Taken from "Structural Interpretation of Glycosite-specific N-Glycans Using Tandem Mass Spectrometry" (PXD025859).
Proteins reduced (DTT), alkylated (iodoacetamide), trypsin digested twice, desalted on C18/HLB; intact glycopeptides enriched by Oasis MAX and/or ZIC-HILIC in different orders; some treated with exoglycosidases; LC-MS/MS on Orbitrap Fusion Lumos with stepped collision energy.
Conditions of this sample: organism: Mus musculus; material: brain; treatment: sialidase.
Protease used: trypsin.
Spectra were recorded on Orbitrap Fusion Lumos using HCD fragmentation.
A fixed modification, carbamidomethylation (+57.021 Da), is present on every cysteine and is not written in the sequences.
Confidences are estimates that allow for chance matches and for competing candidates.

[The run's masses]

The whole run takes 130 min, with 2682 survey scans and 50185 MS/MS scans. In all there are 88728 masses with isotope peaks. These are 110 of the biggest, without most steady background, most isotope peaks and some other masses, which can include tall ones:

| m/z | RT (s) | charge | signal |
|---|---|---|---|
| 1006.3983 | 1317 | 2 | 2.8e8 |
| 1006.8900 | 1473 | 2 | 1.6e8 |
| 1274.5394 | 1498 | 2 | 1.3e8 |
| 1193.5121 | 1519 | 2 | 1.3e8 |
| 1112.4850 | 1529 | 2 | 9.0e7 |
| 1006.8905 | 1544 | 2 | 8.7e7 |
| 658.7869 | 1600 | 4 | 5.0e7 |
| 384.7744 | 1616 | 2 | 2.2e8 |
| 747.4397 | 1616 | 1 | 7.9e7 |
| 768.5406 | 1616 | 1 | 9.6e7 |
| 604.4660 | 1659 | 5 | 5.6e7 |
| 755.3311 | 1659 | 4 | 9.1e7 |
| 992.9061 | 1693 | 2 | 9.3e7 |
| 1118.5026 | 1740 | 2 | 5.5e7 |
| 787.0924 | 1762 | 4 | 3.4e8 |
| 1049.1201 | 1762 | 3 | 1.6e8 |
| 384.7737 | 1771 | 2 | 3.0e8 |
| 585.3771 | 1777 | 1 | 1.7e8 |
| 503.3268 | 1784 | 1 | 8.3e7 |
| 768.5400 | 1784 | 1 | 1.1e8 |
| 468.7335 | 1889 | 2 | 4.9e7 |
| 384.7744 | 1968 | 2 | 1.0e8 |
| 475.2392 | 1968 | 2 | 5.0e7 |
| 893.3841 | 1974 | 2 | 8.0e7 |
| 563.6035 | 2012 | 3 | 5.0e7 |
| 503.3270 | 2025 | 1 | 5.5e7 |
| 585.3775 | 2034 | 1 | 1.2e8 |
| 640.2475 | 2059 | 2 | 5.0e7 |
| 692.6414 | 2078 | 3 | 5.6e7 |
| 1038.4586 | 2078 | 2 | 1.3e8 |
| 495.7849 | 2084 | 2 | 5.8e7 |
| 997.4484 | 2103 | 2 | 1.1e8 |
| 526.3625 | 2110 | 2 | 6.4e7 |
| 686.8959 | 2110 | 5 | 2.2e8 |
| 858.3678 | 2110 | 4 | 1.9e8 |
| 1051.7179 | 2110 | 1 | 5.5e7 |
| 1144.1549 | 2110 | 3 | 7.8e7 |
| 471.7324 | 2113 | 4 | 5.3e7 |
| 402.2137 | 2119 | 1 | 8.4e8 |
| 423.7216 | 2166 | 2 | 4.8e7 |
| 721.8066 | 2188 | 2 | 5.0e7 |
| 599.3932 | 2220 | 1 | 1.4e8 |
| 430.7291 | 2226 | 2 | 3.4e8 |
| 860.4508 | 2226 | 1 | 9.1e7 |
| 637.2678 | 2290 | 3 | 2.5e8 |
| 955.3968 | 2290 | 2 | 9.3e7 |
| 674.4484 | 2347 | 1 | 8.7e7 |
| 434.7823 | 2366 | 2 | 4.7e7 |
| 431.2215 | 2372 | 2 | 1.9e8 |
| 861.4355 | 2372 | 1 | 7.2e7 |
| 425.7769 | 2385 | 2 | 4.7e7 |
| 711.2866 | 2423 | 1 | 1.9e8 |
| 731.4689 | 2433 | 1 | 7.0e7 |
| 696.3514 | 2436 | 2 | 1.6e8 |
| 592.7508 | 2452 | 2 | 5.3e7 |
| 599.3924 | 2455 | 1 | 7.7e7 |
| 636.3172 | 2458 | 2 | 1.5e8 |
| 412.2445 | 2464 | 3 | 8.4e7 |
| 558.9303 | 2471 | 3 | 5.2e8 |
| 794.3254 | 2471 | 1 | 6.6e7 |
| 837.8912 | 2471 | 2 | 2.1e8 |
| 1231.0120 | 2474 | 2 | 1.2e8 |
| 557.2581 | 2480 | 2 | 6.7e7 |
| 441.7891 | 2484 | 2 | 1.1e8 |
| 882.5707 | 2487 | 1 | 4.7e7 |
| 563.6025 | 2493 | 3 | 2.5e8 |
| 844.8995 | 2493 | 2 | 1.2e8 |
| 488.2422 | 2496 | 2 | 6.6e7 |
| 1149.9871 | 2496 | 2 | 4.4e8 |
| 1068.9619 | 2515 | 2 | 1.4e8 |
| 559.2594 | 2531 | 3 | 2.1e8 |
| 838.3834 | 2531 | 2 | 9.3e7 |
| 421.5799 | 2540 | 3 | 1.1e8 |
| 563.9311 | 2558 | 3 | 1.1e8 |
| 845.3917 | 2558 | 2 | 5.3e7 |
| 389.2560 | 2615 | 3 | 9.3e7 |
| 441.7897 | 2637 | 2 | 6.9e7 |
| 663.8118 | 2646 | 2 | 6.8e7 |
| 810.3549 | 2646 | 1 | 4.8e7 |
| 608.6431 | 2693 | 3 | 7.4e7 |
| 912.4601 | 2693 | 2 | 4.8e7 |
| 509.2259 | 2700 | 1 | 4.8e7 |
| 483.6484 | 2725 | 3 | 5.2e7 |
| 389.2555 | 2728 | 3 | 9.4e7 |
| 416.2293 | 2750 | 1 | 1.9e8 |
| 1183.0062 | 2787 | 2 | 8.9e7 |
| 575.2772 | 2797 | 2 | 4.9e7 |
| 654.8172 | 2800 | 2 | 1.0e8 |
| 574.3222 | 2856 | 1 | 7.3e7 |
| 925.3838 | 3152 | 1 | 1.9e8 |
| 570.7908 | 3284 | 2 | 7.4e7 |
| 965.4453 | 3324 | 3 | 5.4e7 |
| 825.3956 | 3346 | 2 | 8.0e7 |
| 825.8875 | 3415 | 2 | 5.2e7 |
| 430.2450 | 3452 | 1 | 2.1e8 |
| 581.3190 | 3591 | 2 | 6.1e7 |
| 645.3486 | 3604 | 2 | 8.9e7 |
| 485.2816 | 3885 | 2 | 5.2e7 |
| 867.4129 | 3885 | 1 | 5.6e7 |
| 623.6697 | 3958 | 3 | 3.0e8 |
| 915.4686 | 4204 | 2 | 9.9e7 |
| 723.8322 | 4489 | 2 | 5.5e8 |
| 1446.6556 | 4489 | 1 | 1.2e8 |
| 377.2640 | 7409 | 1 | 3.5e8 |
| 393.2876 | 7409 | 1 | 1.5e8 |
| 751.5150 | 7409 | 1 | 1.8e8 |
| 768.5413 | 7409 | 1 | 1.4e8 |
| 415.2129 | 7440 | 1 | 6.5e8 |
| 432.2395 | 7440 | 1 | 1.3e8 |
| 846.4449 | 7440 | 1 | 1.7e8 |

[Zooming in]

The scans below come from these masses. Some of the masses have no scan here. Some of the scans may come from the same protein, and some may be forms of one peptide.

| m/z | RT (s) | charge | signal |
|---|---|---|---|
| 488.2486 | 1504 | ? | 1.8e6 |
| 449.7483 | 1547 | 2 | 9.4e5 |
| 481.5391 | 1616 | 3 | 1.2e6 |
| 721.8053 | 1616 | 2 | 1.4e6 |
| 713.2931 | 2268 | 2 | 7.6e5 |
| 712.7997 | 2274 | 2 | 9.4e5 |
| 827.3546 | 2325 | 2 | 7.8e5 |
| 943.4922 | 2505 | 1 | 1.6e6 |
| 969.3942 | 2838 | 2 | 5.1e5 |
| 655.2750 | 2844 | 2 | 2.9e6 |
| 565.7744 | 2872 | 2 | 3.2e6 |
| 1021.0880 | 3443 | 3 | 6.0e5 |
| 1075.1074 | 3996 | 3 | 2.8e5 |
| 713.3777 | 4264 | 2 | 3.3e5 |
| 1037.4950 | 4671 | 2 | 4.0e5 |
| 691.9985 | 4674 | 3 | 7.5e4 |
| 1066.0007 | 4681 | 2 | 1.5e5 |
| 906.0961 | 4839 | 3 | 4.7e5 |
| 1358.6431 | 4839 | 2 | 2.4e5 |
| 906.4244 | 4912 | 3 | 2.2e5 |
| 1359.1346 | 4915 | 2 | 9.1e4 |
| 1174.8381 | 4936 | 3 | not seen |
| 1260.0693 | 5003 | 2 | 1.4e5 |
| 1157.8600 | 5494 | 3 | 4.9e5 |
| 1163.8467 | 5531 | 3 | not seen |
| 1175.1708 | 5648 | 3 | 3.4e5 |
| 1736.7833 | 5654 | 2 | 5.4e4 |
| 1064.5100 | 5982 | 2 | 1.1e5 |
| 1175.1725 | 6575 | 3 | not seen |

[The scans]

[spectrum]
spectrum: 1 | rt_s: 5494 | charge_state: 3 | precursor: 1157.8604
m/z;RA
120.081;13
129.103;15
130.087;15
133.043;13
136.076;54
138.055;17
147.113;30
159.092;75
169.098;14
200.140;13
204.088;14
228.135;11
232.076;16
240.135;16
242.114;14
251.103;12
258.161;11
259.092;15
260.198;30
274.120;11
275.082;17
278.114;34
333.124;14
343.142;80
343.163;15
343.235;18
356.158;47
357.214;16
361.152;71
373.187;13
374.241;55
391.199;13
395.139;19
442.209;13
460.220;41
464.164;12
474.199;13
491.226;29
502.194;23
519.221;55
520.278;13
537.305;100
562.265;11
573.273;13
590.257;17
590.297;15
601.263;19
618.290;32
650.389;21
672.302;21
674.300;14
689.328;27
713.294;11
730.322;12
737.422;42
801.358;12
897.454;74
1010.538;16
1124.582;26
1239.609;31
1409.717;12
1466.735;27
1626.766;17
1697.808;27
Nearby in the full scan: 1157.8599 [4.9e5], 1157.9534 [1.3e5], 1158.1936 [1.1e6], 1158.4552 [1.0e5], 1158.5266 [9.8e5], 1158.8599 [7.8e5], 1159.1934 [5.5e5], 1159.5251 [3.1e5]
Suggested sequence: SSWVMTCAYAPSGNYVACGGLDNICSIYNLK (prob. 99%)
Source protein: Guanine nucleotide-binding protein G(I)/G(S)/G(T) subunit beta-1 (Gnb1, P62874) (or a close relative)
Assignments: 129.103 = y1-H2O+, 130.087 = y1-NH3+, 133.043 = immonium C(cam), 136.076 = immonium Y, 147.113 = y1+, 159.092 = immonium W, 169.098 = internal AP, 200.140 = internal NI-CO, 228.135 = internal NI, 232.076 = internal CA, 242.114 = internal PSG, 260.198 = y2+, 274.120 = internal SW, 275.082 = internal CGG, 278.114 = internal NY, 333.124 = internal TCA, 343.142 = b3-H2O+, 343.163 = internal LDN, 356.158 = internal PSGN, 357.214 = y3-NH3+, 361.152 = b3+, 373.187 = internal SWV, 374.241 = y3+, 391.199 = internal IYN, 395.139 = internal CAY, 442.209 = b4-H2O+, 460.220 = b4+, 464.164 = internal MTCA, 519.221 = internal PSGNY, 520.278 = y4-NH3+, 537.305 = y4+, 618.290 = internal PSGNYV, 650.389 = y5+, 674.300 = b6-H2O+, 737.422 = y6+, 897.454 = y7+, 1010.538 = y8+, 1124.582 = y9+, 1239.609 = y10+, 1409.717 = y12+, 1466.735 = y13+, 1626.766 = y14+, 1697.808 = y15+

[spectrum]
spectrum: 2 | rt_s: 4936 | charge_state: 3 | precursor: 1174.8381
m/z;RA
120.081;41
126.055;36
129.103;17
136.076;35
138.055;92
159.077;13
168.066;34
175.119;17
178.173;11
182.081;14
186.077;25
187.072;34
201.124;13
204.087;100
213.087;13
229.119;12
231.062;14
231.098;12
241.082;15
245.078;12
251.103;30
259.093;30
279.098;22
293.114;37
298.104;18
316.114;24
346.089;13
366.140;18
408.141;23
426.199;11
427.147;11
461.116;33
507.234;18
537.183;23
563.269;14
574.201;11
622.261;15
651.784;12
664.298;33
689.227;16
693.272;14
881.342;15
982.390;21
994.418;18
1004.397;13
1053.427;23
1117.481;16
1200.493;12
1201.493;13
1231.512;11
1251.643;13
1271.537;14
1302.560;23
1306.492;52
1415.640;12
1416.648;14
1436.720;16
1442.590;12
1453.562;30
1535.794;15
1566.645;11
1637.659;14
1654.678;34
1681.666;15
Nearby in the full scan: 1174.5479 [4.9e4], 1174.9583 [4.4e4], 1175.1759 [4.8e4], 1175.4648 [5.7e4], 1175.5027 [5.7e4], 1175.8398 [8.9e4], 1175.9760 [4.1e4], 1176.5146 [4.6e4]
Suggested sequence: Q[Deamidated]TFTGHESDINAICFFPNGNAFATGSDDATCR (prob. 90%)
Source protein: Guanine nucleotide-binding protein G(I)/G(S)/G(T) subunit beta-1 (Gnb1, P62874)
Assignments: 120.081 = immonium F, 175.119 = y1+, 213.087 = b2-H2O+, 231.098 = b2+, 507.234 = y4+, 622.261 = y5+, 651.784 = b12++, 881.342 = y8+, 982.390 = y9+, 1004.397 = b9+, 1053.427 = y10+, 1117.481 = b10+, 1200.493 = y11+, 1201.493 = y11+ isotope, 1231.512 = b11+, 1271.537 = y12+, 1302.560 = b12+, 1415.640 = b13+, 1416.648 = b13+ isotope, 1442.590 = y14+

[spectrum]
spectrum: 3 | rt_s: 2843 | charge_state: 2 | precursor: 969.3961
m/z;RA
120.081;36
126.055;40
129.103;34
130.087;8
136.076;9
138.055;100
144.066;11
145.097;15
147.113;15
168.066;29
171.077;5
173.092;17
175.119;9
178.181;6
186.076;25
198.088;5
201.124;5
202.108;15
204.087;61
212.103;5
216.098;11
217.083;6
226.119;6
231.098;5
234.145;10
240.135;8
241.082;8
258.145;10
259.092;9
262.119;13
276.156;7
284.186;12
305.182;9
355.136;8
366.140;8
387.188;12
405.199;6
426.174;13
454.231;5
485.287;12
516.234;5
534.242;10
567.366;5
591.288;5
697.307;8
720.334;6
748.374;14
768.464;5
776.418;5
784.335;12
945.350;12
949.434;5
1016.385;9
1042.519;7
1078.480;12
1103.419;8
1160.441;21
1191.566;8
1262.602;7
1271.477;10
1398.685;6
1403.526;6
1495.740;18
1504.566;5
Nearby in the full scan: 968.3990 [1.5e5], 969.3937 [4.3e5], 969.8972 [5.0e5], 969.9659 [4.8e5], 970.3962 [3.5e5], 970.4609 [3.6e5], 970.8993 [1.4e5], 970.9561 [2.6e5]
Suggested sequence: none found

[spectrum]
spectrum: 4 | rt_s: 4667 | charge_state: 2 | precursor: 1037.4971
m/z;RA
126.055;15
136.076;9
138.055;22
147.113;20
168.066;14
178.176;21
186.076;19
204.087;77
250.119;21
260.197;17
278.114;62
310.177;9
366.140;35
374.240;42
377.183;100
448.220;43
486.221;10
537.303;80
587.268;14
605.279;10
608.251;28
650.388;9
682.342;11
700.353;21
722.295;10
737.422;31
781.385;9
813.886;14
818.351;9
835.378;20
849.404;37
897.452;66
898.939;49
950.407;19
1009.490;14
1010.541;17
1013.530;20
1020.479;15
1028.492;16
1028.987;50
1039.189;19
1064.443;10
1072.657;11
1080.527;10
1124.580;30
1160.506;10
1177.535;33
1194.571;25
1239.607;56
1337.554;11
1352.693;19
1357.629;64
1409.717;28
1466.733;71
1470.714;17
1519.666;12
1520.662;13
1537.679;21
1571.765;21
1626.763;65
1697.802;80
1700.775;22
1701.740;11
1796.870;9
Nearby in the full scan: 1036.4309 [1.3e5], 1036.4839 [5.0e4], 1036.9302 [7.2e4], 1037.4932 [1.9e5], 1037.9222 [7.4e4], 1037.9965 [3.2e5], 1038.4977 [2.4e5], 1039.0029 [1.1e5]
Relative to scan 1, the neutral mass is about 1397.58 Da lighter. The peaks in common include scan 1's y7+, y8+, y9+, y10+, y12+, y13+, y14+ and y15+.
Suggested sequence: NYVACGGLDNICSIYNLK (prob. 99%)
Source protein: Guanine nucleotide-binding protein G(I)/G(S)/G(T) subunit beta-1 (Gnb1, P62874) (or a close relative)
Assignments: 136.076 = immonium Y, 147.113 = y1+, 250.119 = a2+, 260.197 = y2+, 278.114 = b2+, 374.240 = y3+, 377.183 = b3+, 448.220 = b4+, 537.303 = y4+, 608.251 = b5+, 650.388 = y5+, 722.295 = b7+, 737.422 = y6+, 813.886 = y14++, 818.351 = b8-NH3+, 835.378 = b8+, 849.404 = y15++, 897.452 = y7+, 898.939 = y16++, 950.407 = b9+, 1010.541 = y8+, 1028.492 = parent-H2O++, 1028.987 = parent-NH3++, 1064.443 = b10+, 1124.580 = y9+, 1160.506 = b11-NH3+, 1177.535 = b11+, 1239.607 = y10+, 1337.554 = b12+, 1352.693 = y11+, 1409.717 = y12+, 1466.733 = y13+, 1519.666 = b14-H2O+, 1520.662 = b14-NH3+, 1537.679 = b14+, 1626.763 = y14+, 1697.802 = y15+, 1796.870 = y16+

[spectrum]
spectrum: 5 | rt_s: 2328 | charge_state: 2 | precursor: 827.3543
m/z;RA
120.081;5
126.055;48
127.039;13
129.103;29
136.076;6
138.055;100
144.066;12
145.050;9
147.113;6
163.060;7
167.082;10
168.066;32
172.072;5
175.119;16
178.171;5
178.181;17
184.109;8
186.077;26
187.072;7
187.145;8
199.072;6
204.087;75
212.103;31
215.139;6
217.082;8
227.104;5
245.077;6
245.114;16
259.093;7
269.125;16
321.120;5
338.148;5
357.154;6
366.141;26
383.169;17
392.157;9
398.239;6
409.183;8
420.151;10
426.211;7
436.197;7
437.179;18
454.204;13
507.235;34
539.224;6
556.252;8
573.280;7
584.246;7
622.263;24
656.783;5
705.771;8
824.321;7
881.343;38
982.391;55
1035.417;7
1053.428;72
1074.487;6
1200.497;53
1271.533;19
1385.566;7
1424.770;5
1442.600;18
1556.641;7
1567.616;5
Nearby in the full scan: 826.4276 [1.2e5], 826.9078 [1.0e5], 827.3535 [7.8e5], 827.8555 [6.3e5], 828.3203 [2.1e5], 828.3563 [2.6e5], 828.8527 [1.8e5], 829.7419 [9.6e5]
Relative to scan 2, the neutral mass is about 1868.80 Da lighter. Recurring here: that scan's y4+, y5+, y8+, y9+, y10+, y11+, y12+ and y14+.
Suggested sequence: PNGNAFATGSDDATCR (prob. 99%)
Source protein: Guanine nucleotide-binding protein G(I)/G(S)/G(T) subunit beta-1 (Gnb1, P62874)
Assignments: 120.081 = immonium F, 172.072 = internal NG, 175.119 = y1+, 184.109 = a2+, 187.072 = internal DA, 212.103 = b2+, 269.125 = b3+, 357.154 = internal NGNA, 366.141 = b4-NH3+, 383.169 = b4+, 426.211 = a5+, 436.197 = y3+, 437.179 = b5-NH3+, 454.204 = b5+, 507.235 = y4+, 584.246 = b6-NH3+, 622.263 = y5+, 824.321 = y7+, 881.343 = y8+, 982.391 = y9+, 1035.417 = y10-H2O+, 1053.428 = y10+, 1200.497 = y11+, 1271.533 = y12+, 1385.566 = y13+, 1442.600 = y14+, 1556.641 = y15+

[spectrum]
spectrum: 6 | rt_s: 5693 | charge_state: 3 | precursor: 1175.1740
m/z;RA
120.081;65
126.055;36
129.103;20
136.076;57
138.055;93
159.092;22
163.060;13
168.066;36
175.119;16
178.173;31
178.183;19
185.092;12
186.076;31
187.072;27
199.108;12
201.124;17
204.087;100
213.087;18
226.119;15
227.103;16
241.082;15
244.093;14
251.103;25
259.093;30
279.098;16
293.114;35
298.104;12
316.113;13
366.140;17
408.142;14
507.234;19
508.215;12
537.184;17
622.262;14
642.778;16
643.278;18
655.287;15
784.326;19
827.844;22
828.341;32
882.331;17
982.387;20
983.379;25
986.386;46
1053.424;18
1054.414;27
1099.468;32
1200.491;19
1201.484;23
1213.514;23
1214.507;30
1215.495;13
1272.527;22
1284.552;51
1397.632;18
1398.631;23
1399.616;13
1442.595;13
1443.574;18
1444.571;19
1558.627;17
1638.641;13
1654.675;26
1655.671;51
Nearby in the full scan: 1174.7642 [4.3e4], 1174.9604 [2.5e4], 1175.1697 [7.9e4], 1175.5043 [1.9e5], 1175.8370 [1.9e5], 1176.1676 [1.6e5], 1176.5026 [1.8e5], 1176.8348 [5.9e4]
Suggested sequence: Q[Deamidated]TFTGHESDINAICFFPN[Deamidated]GNAFATGSDDATCR (prob. 45%); else QTFTGHESDINAICFFPN[Deamidated]GNAFATGSDDATCR with an M+1 precursor (prob. 10%); else Q[Deamidated]TFTGHESDINAICFFPNGN[Deamidated]AFATGSDDATCR (prob. 5%)
Source protein: Guanine nucleotide-binding protein G(I)/G(S)/G(T) subunit beta-1 (Gnb1, P62874), if the peptide is right
Assignments (top candidate): 120.081 = immonium F, 175.119 = y1+, 213.087 = b2-H2O+, 507.234 = y4+, 622.262 = y5+, 642.778 = b12-H2O++, 643.278 = b12-NH3++, 655.287 = b6-H2O+, 784.326 = b7-H2O+, 827.844 = y16++, 828.341 = y16++ isotope, 982.387 = y9+, 986.386 = b9-H2O+, 1053.424 = y10+, 1099.468 = b10-H2O+, 1200.491 = y11+, 1201.484 = y11+ isotope, 1213.514 = b11-H2O+, 1214.507 = b11-NH3+, 1284.552 = b12-H2O+, 1397.632 = b13-H2O+, 1398.631 = b13-NH3+, 1442.595 = y14+, 1558.627 = b14-NH3+, 1654.675 = y16+, 1655.671 = y16+ isotope

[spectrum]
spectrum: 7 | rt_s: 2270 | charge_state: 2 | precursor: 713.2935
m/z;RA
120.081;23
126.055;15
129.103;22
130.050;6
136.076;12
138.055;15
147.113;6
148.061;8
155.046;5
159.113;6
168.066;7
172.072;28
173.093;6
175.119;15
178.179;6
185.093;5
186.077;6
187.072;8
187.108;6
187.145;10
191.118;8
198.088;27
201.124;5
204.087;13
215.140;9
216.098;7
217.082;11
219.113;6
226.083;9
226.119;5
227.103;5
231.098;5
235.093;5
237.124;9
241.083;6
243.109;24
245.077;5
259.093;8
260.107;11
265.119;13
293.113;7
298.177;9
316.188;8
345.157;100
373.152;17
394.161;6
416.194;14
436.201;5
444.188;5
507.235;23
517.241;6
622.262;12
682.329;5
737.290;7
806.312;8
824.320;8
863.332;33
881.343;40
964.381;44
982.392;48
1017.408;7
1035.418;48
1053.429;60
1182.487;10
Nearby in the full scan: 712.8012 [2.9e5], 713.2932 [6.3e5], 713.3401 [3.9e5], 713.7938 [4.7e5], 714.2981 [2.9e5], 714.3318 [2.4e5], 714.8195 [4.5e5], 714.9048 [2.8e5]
Suggested sequence: none found

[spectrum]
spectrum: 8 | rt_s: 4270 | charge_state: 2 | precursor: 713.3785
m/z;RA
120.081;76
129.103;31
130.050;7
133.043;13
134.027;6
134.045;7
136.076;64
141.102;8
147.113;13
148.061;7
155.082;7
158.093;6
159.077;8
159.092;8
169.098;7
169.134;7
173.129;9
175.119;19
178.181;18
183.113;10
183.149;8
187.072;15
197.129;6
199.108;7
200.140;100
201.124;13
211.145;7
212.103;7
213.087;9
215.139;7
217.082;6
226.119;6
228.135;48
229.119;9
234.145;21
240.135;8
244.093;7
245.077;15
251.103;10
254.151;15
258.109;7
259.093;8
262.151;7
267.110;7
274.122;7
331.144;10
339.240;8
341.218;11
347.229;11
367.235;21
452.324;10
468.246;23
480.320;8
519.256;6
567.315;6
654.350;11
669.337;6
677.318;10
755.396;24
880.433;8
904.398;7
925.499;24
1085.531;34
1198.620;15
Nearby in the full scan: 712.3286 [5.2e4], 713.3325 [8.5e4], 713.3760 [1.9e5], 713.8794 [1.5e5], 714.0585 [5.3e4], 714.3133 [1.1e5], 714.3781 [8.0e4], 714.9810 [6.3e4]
Suggested sequence: NIICGITSVSFSK (prob. 99%)
Source protein: Guanine nucleotide-binding protein G(I)/G(S)/G(T) subunit beta-1 (Gnb1, P62874)
Assignments: 120.081 = immonium F, 129.103 = y1-H2O+, 133.043 = immonium C(cam), 147.113 = y1+, 197.129 = internal IT-H2O, 200.140 = a2+, 215.139 = internal IT, 228.135 = b2+, 234.145 = y2+, 274.122 = internal IC, 331.144 = internal ICG, 341.218 = b3+, 468.246 = y4+, 567.315 = y5+, 654.350 = y6+, 755.396 = y7+, 925.499 = y9+, 1085.531 = y10+, 1198.620 = y11+

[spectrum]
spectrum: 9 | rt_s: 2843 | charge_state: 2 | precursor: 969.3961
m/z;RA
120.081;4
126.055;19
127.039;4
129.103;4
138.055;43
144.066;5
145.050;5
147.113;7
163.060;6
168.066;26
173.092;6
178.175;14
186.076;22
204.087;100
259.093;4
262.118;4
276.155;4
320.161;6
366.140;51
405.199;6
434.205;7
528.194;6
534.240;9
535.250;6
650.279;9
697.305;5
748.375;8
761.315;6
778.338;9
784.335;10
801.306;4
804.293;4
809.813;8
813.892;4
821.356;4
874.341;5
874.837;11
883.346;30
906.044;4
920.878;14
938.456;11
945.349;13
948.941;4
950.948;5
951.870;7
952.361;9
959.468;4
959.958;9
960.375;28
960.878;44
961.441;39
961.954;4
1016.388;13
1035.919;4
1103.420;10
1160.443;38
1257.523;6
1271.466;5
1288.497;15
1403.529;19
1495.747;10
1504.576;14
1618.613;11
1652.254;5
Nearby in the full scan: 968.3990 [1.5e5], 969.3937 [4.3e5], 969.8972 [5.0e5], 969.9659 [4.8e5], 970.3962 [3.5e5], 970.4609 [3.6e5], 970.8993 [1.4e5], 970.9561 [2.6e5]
Suggested sequence: unassigned

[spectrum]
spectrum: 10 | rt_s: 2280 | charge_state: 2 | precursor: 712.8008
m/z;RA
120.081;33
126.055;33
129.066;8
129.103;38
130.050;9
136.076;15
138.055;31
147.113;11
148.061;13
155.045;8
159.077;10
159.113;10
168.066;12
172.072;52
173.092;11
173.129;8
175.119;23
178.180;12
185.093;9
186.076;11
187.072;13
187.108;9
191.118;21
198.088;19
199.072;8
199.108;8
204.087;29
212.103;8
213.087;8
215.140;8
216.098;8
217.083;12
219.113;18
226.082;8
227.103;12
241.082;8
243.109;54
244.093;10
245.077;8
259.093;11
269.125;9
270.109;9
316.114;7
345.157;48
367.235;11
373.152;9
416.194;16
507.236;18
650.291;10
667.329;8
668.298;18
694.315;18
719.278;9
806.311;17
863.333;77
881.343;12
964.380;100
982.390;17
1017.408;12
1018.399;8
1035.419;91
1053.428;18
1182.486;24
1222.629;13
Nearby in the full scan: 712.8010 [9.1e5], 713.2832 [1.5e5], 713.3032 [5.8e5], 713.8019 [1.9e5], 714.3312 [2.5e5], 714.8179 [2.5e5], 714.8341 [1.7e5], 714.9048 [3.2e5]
Suggested sequence: unassigned

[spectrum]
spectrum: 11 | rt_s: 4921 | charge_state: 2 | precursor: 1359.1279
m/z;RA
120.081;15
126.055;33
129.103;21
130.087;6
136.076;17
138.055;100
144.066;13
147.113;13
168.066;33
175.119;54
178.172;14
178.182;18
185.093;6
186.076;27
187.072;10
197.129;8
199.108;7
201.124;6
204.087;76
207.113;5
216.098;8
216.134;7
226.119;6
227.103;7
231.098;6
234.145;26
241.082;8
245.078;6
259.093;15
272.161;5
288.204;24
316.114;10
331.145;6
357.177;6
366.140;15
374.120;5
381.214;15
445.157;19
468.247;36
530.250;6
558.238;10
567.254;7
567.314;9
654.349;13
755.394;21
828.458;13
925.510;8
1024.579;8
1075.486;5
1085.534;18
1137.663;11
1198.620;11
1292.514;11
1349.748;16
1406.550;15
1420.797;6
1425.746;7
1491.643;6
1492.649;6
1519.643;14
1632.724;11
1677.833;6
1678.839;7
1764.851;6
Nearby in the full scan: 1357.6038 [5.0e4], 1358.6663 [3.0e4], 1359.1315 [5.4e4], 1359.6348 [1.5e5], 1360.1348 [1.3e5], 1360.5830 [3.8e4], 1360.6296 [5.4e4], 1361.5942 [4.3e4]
Relative to scan 8, this peptide measures about 1291.50 Da heavier. Recurring here: scan 8's y2+, y4+, y5+, y6+, y7+, y9+, y10+ and y11+. Moved by the same mass: that scan's b2+ to 1519.643 (b13+ here), b3+ to 1632.724 (b14+ here).
Suggested sequence: ADQ[Deamidated]ELMTYSHDNIICGITSVSFSK (prob. 98%)
Source protein: Guanine nucleotide-binding protein G(I)/G(S)/G(T) subunit beta-1 (Gnb1, P62874)
Assignments: 120.081 = immonium F, 129.103 = y1-H2O+, 130.087 = y1-NH3+, 136.076 = immonium Y, 147.113 = y1+, 187.072 = b2+, 216.134 = y2-H2O+, 234.145 = y2+, 272.161 = internal GIT, 316.114 = b3+, 331.145 = internal ICG, 374.120 = internal DQ[Deamidated]E, 381.214 = y3+, 445.157 = b4+, 468.247 = y4+, 530.250 = a5+, 558.238 = b5+, 567.314 = y5+, 654.349 = y6+, 755.394 = y7+, 925.510 = y9+, 1085.534 = y10+, 1198.620 = y11+, 1292.514 = b11+, 1406.550 = b12+, 1425.746 = y13+, 1491.643 = a13+, 1492.649 = a13+ isotope, 1519.643 = b13+, 1632.724 = b14+, 1677.833 = y15+, 1678.839 = y15+ isotope, 1764.851 = y16+

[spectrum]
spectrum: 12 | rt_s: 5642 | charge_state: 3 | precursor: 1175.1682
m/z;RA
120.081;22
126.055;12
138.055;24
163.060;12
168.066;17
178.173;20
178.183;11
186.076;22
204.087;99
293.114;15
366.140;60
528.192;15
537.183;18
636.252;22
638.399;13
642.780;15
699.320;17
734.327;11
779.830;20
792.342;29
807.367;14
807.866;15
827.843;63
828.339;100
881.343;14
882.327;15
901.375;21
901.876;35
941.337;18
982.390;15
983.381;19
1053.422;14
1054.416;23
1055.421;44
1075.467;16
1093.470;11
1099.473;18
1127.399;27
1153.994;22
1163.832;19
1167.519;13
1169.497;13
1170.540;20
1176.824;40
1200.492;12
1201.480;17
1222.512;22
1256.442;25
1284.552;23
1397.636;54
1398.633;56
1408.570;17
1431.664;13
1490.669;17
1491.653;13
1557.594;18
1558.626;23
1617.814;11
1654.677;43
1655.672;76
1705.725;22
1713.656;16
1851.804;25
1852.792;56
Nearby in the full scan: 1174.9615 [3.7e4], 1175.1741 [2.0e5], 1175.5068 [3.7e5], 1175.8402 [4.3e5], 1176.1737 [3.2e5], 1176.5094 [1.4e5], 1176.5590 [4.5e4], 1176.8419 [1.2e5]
Suggested sequence: QTFTGHESDIN[Deamidated]AICFFPN[Deamidated]GNAFATGSDDATCR (prob. 20%); else Q[Deamidated]TFTGHESDINAICFFPN[Deamidated]GNAFATGSDDATCR (prob. 20%); else QTFTGHESDIN[Deamidated]AICFFPNGN[Deamidated]AFATGSDDATCR (prob. 5%); else Q[Deamidated]TFTGHESDINAICFFPNGN[Deamidated]AFATGSDDATCR (prob. 5%)
Localization is not certain.
Source protein: Guanine nucleotide-binding protein G(I)/G(S)/G(T) subunit beta-1 (Gnb1, P62874), if the peptide is right
Assignments (top candidate): 120.081 = immonium F, 642.780 = b12-H2O++, 699.320 = b13-H2O++, 779.830 = b14-NH3++, 827.843 = y16++, 828.339 = y16++ isotope, 881.343 = y8+, 901.375 = y17++, 901.876 = y17++ isotope, 982.390 = y9+, 1053.422 = y10+, 1099.473 = b10-NH3+, 1153.994 = b21-NH3++, 1169.497 = parent-NH3+++, 1200.492 = y11+, 1284.552 = b12-H2O+, 1397.636 = b13-H2O+, 1398.633 = b13-NH3+, 1654.677 = y16+, 1655.672 = y16+ isotope, 1705.725 = b15-NH3+, 1851.804 = b16-H2O+, 1852.792 = b16-NH3+

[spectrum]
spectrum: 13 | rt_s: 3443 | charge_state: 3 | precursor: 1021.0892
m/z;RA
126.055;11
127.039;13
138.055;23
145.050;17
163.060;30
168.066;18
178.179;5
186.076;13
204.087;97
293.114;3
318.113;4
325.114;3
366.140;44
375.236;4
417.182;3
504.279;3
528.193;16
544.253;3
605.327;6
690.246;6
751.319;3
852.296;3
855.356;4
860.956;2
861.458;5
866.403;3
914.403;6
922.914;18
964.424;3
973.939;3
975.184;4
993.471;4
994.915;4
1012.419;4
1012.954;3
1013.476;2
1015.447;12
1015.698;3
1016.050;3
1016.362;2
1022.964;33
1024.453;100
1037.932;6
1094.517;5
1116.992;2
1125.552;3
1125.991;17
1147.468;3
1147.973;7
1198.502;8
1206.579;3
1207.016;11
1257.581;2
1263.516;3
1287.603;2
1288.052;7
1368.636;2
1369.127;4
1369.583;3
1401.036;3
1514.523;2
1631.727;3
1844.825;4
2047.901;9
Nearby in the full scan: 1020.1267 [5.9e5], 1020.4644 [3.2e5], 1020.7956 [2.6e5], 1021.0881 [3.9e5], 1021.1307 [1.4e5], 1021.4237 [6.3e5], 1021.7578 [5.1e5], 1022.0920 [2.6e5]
Suggested sequence: DAMVGN[Glycan:HexNAc2Hex5]YTCEVTELSR (prob. 90%)
Source protein: Isoform 2 of Leukocyte surface antigen CD47 (Cd47, Q61735-2) (or a close relative)
Assignments: 138.055 = oxonium HexNAc fragment, 168.066 = oxonium HexNAc-2H2O, 186.076 = oxonium HexNAc-H2O, 204.087 = oxonium HexNAc, 318.113 = b3+, 366.140 = oxonium HexHexNAc, 375.236 = y3+, 417.182 = b4+, 504.279 = y4+, 528.193 = oxonium Hex2HexNAc, 605.327 = y5+, 922.914 = Y0++, 993.471 = y8+, 1024.453 = Y1++, 1094.517 = y9+, 1125.991 = Y2++, 1207.016 = Y3++, 1257.581 = y10+, 1288.052 = Y4++, 1844.825 = Y0+, 2047.901 = Y1+

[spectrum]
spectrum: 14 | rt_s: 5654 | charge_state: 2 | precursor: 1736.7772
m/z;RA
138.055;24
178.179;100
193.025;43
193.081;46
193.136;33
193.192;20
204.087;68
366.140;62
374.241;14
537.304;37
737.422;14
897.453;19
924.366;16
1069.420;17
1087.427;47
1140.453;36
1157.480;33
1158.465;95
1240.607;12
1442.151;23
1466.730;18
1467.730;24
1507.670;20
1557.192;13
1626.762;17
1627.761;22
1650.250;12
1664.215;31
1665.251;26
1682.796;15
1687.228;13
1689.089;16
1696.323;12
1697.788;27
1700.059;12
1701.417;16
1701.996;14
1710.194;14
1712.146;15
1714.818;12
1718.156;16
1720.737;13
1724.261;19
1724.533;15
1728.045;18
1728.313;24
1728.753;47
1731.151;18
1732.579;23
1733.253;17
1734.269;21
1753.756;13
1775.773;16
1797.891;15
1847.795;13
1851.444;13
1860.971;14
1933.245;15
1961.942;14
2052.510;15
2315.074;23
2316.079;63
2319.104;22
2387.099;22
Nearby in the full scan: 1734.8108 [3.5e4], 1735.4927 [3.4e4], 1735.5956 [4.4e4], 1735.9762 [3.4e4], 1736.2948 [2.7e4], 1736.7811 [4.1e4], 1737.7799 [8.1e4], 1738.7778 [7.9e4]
Suggested sequence: no reliable match

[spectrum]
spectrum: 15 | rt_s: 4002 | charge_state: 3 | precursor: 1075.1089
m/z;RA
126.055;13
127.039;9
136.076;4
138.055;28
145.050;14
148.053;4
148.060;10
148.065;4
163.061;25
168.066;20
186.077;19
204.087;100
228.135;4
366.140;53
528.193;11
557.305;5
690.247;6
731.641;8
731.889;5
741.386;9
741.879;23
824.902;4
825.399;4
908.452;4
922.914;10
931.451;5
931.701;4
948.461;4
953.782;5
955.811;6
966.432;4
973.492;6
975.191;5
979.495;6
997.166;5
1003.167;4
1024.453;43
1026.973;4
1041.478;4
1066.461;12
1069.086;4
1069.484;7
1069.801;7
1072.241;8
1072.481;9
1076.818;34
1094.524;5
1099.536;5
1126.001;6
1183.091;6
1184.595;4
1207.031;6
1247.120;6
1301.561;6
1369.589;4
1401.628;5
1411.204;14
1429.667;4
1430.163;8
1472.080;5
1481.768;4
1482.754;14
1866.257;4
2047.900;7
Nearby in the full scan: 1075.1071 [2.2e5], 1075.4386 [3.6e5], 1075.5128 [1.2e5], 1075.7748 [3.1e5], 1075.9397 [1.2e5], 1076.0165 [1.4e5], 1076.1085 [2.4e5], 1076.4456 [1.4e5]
Suggested sequence: none found

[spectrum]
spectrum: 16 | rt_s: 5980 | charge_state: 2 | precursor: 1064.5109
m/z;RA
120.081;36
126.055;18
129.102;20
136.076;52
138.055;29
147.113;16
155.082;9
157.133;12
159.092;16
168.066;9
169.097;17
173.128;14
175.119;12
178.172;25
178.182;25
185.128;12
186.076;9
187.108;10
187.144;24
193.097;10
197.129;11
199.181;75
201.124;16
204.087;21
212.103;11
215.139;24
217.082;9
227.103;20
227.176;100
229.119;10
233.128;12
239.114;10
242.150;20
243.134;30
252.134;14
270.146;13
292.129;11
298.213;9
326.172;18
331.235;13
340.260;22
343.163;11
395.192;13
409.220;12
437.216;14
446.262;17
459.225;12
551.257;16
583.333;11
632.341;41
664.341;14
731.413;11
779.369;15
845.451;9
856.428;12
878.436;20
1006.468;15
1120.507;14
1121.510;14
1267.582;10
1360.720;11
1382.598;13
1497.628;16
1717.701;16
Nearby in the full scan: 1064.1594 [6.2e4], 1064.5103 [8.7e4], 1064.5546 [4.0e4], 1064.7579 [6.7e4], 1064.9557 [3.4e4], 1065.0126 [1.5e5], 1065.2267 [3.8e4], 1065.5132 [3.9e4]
Suggested sequence: LLLAGYDDFNCN[Deamidated]VWDALK (prob. 60%); else LLLAGYDDFN[Deamidated]CNVWDALK (prob. 40%)
Localization is not certain.
Source protein: Guanine nucleotide-binding protein G(I)/G(S)/G(T) subunit beta-1 (Gnb1, P62874)
Assignments (top candidate): 120.081 = immonium F, 129.102 = y1-H2O+, 136.076 = immonium Y, 147.113 = y1+, 157.133 = internal LA-CO, 159.092 = immonium W, 185.128 = internal LA, 199.181 = a2+, 227.176 = b2+, 242.150 = internal LAG, 292.129 = internal AGY, 298.213 = internal LLA, 331.235 = y3+, 340.260 = b3+, 446.262 = y4+, 632.341 = y5+, 731.413 = y6+, 1006.468 = y8+, 1120.507 = y9+, 1121.510 = y9+ isotope, 1267.582 = y10+, 1382.598 = y11+, 1497.628 = y12+, 1717.701 = y14+

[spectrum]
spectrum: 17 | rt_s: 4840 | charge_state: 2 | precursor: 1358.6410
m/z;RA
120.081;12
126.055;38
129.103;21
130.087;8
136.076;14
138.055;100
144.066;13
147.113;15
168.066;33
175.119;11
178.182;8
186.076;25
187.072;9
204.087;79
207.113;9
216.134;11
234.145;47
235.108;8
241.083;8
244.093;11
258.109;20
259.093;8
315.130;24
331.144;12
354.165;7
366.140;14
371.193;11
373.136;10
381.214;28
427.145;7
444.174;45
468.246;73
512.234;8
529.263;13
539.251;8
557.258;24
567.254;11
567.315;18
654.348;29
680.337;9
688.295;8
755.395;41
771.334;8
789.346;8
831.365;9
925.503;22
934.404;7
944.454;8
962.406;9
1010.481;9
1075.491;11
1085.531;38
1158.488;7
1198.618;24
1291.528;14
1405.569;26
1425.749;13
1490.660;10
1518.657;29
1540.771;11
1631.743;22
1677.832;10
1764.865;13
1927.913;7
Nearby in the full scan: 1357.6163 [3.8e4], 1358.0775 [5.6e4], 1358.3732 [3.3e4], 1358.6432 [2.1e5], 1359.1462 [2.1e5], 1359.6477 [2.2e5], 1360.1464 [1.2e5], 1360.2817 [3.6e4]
Against scan 11, the neutral mass is about 0.97 Da lighter. The peaks in common include that scan's y6+, y7+, y9+, y10+, y11+, y13+, y15+ and y16+. Moved by the same mass: scan 11's b4+ to 444.174, b5+ to 557.258, b11+ to 1291.528, b12+ to 1405.569, b13+ to 1518.657.
Suggested sequence: ADQELMTYSHDNIICGITSVSFSK (prob. 99%)
Source protein: Guanine nucleotide-binding protein G(I)/G(S)/G(T) subunit beta-1 (Gnb1, P62874)
Assignments: 120.081 = immonium F, 129.103 = y1-H2O+, 130.087 = y1-NH3+, 136.076 = immonium Y, 147.113 = y1+, 187.072 = b2+, 207.113 = internal SF-CO, 216.134 = y2-H2O+, 234.145 = y2+, 235.108 = internal SF, 244.093 = internal DQ, 258.109 = internal QE, 315.130 = b3+, 331.144 = internal ICG, 371.193 = internal QEL, 373.136 = internal DQE, 381.214 = y3+, 427.145 = b4-NH3+, 444.174 = b4+, 468.246 = y4+, 529.263 = a5+, 539.251 = b5-H2O+, 557.258 = b5+, 567.315 = y5+, 654.348 = y6+, 688.295 = b6+, 755.395 = y7+, 771.334 = b7-H2O+, 789.346 = b7+, 925.503 = y9+, 934.404 = b8-H2O+, 1075.491 = b19++, 1085.531 = y10+, 1158.488 = b10-H2O+, 1198.618 = y11+, 1291.528 = b11+, 1405.569 = b12+, 1425.749 = y13+, 1490.660 = a13+, 1518.657 = b13+, 1540.771 = y14+, 1631.743 = b14+, 1677.832 = y15+, 1764.865 = y16+, 1927.913 = y17+

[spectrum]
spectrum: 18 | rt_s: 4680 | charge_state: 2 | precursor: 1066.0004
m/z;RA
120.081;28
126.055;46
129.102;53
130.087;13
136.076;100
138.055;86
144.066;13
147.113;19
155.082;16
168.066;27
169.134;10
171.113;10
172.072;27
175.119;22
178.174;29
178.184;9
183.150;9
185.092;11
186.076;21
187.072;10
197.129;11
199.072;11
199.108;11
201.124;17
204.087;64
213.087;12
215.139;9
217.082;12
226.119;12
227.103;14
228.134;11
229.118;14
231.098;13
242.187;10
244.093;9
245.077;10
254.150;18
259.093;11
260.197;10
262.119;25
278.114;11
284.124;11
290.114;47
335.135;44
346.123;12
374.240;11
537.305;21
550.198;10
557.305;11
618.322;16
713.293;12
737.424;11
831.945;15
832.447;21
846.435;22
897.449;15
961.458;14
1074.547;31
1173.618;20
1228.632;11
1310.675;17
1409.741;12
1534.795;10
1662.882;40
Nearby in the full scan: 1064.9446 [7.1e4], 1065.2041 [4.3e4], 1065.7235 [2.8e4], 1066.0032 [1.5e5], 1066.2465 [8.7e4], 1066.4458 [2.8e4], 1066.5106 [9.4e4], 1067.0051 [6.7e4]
Compared with scan 4, the neutral mass is about 57.01 Da heavier. The peaks in common include that scan's y1+, y2+, y3+, y4+, y6+ and y7+.
Suggested sequence: GNYVACGGLDNICSIYNLK (prob. 90%)
Source protein: Guanine nucleotide-binding protein G(I)/G(S)/G(T) subunit beta-1 (Gnb1, P62874) (or a close relative)
Assignments: 129.102 = y1-H2O+, 130.087 = y1-NH3+, 136.076 = immonium Y, 147.113 = y1+, 172.072 = b2+, 228.134 = internal GGL, 242.187 = y2-H2O+, 260.197 = y2+, 335.135 = b3+, 374.240 = y3+, 537.305 = y4+, 737.424 = y6+, 897.449 = y7+

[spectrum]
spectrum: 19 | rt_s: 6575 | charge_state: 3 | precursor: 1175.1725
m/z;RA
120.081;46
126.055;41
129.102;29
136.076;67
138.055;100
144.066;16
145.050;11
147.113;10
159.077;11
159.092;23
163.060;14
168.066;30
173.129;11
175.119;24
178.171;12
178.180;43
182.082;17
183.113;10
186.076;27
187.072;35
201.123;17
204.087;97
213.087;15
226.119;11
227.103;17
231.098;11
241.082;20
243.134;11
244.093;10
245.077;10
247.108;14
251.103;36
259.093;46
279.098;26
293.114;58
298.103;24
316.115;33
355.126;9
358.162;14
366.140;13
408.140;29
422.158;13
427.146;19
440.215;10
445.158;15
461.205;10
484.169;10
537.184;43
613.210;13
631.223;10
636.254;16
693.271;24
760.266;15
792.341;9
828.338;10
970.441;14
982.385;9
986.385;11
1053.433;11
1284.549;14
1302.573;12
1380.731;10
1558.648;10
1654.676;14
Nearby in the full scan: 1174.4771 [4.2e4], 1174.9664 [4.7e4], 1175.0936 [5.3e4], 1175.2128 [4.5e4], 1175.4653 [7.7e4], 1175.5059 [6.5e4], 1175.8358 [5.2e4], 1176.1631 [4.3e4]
Suggested sequence: Q[Deamidated]TFTGHESDINAICFFPN[Deamidated]GNAFATGSDDATCR (prob. 40%); else Q[Deamidated]TFTGHESDINAICFFPNGN[Deamidated]AFATGSDDATCR (prob. 15%)
Localization is not certain.
Source protein: Guanine nucleotide-binding protein G(I)/G(S)/G(T) subunit beta-1 (Gnb1, P62874), if the peptide is right
Assignments (top candidate): 120.081 = immonium F, 175.119 = y1+, 213.087 = b2-H2O+, 231.098 = b2+, 461.205 = b4-H2O+, 982.385 = y9+, 986.385 = b9-H2O+, 1053.433 = y10+, 1284.549 = b12-H2O+, 1302.573 = b12+, 1558.648 = b14-NH3+, 1654.676 = y16+

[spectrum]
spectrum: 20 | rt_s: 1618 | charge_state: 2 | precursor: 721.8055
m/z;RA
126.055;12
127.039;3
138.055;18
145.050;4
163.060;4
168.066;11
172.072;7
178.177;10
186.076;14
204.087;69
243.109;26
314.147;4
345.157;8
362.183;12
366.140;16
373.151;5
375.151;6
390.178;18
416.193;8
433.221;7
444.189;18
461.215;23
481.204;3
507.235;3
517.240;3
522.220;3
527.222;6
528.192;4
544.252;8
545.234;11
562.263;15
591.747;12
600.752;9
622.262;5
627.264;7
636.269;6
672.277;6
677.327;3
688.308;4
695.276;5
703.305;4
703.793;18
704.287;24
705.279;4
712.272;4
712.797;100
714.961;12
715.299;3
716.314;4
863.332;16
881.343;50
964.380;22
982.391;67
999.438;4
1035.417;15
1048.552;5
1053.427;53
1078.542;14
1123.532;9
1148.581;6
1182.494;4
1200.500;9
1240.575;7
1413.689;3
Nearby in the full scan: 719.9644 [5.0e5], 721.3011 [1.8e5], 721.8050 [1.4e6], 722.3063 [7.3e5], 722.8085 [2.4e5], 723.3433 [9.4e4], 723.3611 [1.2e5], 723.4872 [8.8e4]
Relative to scan 5, this peptide measures about 211.10 Da lighter. Shared peaks include that scan's y4+, y5+, y8+, y9+, y10+ and y11+. Moved by the same mass: that scan's b4+ to 172.072 (b2+ here), b5+ to 243.109 (b3+ here).
Suggested sequence: GNAFATGSDDATCR (prob. 99%)
Source protein: Guanine nucleotide-binding protein G(I)/G(S)/G(T) subunit beta-1 (Gnb1, P62874)
Assignments: 172.072 = b2+, 243.109 = b3+, 362.183 = a4+, 373.151 = b4-NH3+, 390.178 = b4+, 433.221 = a5+, 444.189 = b5-NH3+, 461.215 = b5+, 507.235 = y4+, 527.222 = y10++, 544.252 = b6-H2O+, 545.234 = b6-NH3+, 562.263 = b6+, 591.747 = y11-H2O++, 600.752 = y11++, 622.262 = y5+, 627.264 = y12-H2O++, 636.269 = y12++, 688.308 = b8-H2O+, 712.797 = parent-H2O++, 863.332 = y8-H2O+, 881.343 = y8+, 964.380 = y9-H2O+, 982.391 = y9+, 1035.417 = y10-H2O+, 1053.427 = y10+, 1182.494 = y11-H2O+, 1200.500 = y11+

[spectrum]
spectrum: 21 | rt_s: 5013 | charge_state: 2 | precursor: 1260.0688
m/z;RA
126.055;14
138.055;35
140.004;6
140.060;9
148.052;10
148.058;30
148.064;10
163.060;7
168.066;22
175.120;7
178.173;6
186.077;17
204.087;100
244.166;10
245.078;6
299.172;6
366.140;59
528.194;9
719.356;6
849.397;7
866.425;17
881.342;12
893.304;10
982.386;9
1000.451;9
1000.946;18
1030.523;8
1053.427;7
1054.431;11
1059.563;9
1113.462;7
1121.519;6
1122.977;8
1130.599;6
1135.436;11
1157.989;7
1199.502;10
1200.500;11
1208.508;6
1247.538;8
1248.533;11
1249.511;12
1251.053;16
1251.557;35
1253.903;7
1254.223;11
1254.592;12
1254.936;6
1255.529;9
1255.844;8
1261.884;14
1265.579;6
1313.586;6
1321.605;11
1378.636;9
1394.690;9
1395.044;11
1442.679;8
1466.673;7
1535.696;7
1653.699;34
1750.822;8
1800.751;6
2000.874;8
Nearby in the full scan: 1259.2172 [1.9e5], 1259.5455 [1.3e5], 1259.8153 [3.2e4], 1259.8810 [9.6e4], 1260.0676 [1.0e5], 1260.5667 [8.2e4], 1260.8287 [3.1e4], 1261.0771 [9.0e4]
Compared with scan 5, this peptide measures about 865.43 Da heavier. Recurring here: that scan's y1+, y8+, y9+, y10+ and y11+.
Suggested sequence: INAICFFPNGNAFATGSDDATCR (prob. 90%)
Source protein: Guanine nucleotide-binding protein G(I)/G(S)/G(T) subunit beta-1 (Gnb1, P62874)
Assignments: 175.120 = y1+, 299.172 = b3+, 719.356 = b6+, 849.397 = b7-NH3+, 866.425 = b7+, 881.342 = y8+, 982.386 = y9+, 1053.427 = y10+, 1054.431 = y19++, 1200.500 = y11+, 1251.053 = parent-H2O++, 1251.557 = parent-NH3++, 1466.673 = b13+, 1653.699 = y16+, 1800.751 = y17+

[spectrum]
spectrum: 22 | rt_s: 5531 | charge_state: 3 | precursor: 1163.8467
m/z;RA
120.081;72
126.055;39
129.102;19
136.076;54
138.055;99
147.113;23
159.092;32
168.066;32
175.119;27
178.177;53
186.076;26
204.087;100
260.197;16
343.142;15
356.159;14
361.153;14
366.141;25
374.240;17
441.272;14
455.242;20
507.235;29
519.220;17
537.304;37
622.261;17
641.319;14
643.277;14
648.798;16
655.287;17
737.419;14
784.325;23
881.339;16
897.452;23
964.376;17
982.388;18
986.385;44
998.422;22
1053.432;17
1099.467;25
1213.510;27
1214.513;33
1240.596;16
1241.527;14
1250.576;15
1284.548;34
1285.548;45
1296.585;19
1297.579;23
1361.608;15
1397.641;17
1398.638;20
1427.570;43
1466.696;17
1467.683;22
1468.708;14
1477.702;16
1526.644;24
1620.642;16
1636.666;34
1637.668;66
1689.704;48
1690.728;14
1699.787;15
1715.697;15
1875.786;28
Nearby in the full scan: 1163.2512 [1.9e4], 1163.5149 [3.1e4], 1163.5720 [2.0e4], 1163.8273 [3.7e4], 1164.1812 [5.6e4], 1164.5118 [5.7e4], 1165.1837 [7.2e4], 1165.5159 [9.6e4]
Suggested sequence: no confident match

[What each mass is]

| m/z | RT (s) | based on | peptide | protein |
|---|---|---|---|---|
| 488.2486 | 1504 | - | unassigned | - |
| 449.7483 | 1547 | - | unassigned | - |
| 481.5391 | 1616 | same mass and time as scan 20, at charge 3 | GNAFATGSDDATCR | Gnb1 |
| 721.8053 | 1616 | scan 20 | GNAFATGSDDATCR | Gnb1 |
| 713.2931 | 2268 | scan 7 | unassigned | - |
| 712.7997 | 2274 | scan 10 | unassigned | - |
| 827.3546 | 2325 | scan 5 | PNGNAFATGSDDATCR | Gnb1 |
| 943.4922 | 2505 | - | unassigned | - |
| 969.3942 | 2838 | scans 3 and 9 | unassigned | - |
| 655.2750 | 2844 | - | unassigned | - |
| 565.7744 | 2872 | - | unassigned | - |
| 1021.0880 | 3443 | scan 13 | DAMVGN[Glycan:HexNAc2Hex5]YTCEVTELSR | Cd47 (or a close relative) |
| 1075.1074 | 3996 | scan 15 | unassigned | - |
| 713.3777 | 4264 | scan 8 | NIICGITSVSFSK | Gnb1 |
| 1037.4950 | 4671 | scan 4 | NYVACGGLDNICSIYNLK | Gnb1 (or a close relative) |
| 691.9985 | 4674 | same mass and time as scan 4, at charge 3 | NYVACGGLDNICSIYNLK | Gnb1 (or a close relative) |
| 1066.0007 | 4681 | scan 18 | GNYVACGGLDNICSIYNLK | Gnb1 (or a close relative) |
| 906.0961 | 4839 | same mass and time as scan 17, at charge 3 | ADQELMTYSHDNIICGITSVSFSK | Gnb1 |
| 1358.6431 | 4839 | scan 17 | ADQELMTYSHDNIICGITSVSFSK | Gnb1 |
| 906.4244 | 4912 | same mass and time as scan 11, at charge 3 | ADQ[Deamidated]ELMTYSHDNIICGITSVSFSK | Gnb1 |
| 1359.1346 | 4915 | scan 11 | ADQ[Deamidated]ELMTYSHDNIICGITSVSFSK | Gnb1 |
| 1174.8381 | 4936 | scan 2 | Q[Deamidated]TFTGHESDINAICFFPNGNAFATGSDDATCR | Gnb1 |
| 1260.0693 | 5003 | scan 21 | INAICFFPNGNAFATGSDDATCR | Gnb1 |
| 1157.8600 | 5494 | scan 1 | SSWVMTCAYAPSGNYVACGGLDNICSIYNLK | Gnb1 (or a close relative) |
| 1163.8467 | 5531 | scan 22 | unassigned | - |
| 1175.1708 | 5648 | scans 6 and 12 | Q[Deamidated]TFTGHESDINAICFFPN[Deamidated]GNAFATGSDDATCR (only a guess) | Gnb1, if the peptide is right |
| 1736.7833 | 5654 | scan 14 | unassigned | - |
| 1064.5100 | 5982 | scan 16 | LLLAGYDDFNCN[Deamidated]VWDALK (site uncertain) | Gnb1 |
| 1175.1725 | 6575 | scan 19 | Q[Deamidated]TFTGHESDINAICFFPN[Deamidated]GNAFATGSDDATCR (only a guess) | Gnb1, if the peptide is right |

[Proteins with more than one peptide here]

- Scans 1, 2, 4, 5, 8, 11, 16, 17, 18, 20 and 21: 10 peptides of Guanine nucleotide-binding protein G(I)/G(S)/G(T) subunit beta-1 (Gnb1, P62874). These scans cover residues 97-127, 220-251, 257-280 and 284-301 of its 340 residues. 3 of the peptides could also come from a close relative. Scans 6, 12 and 19 may belong here too.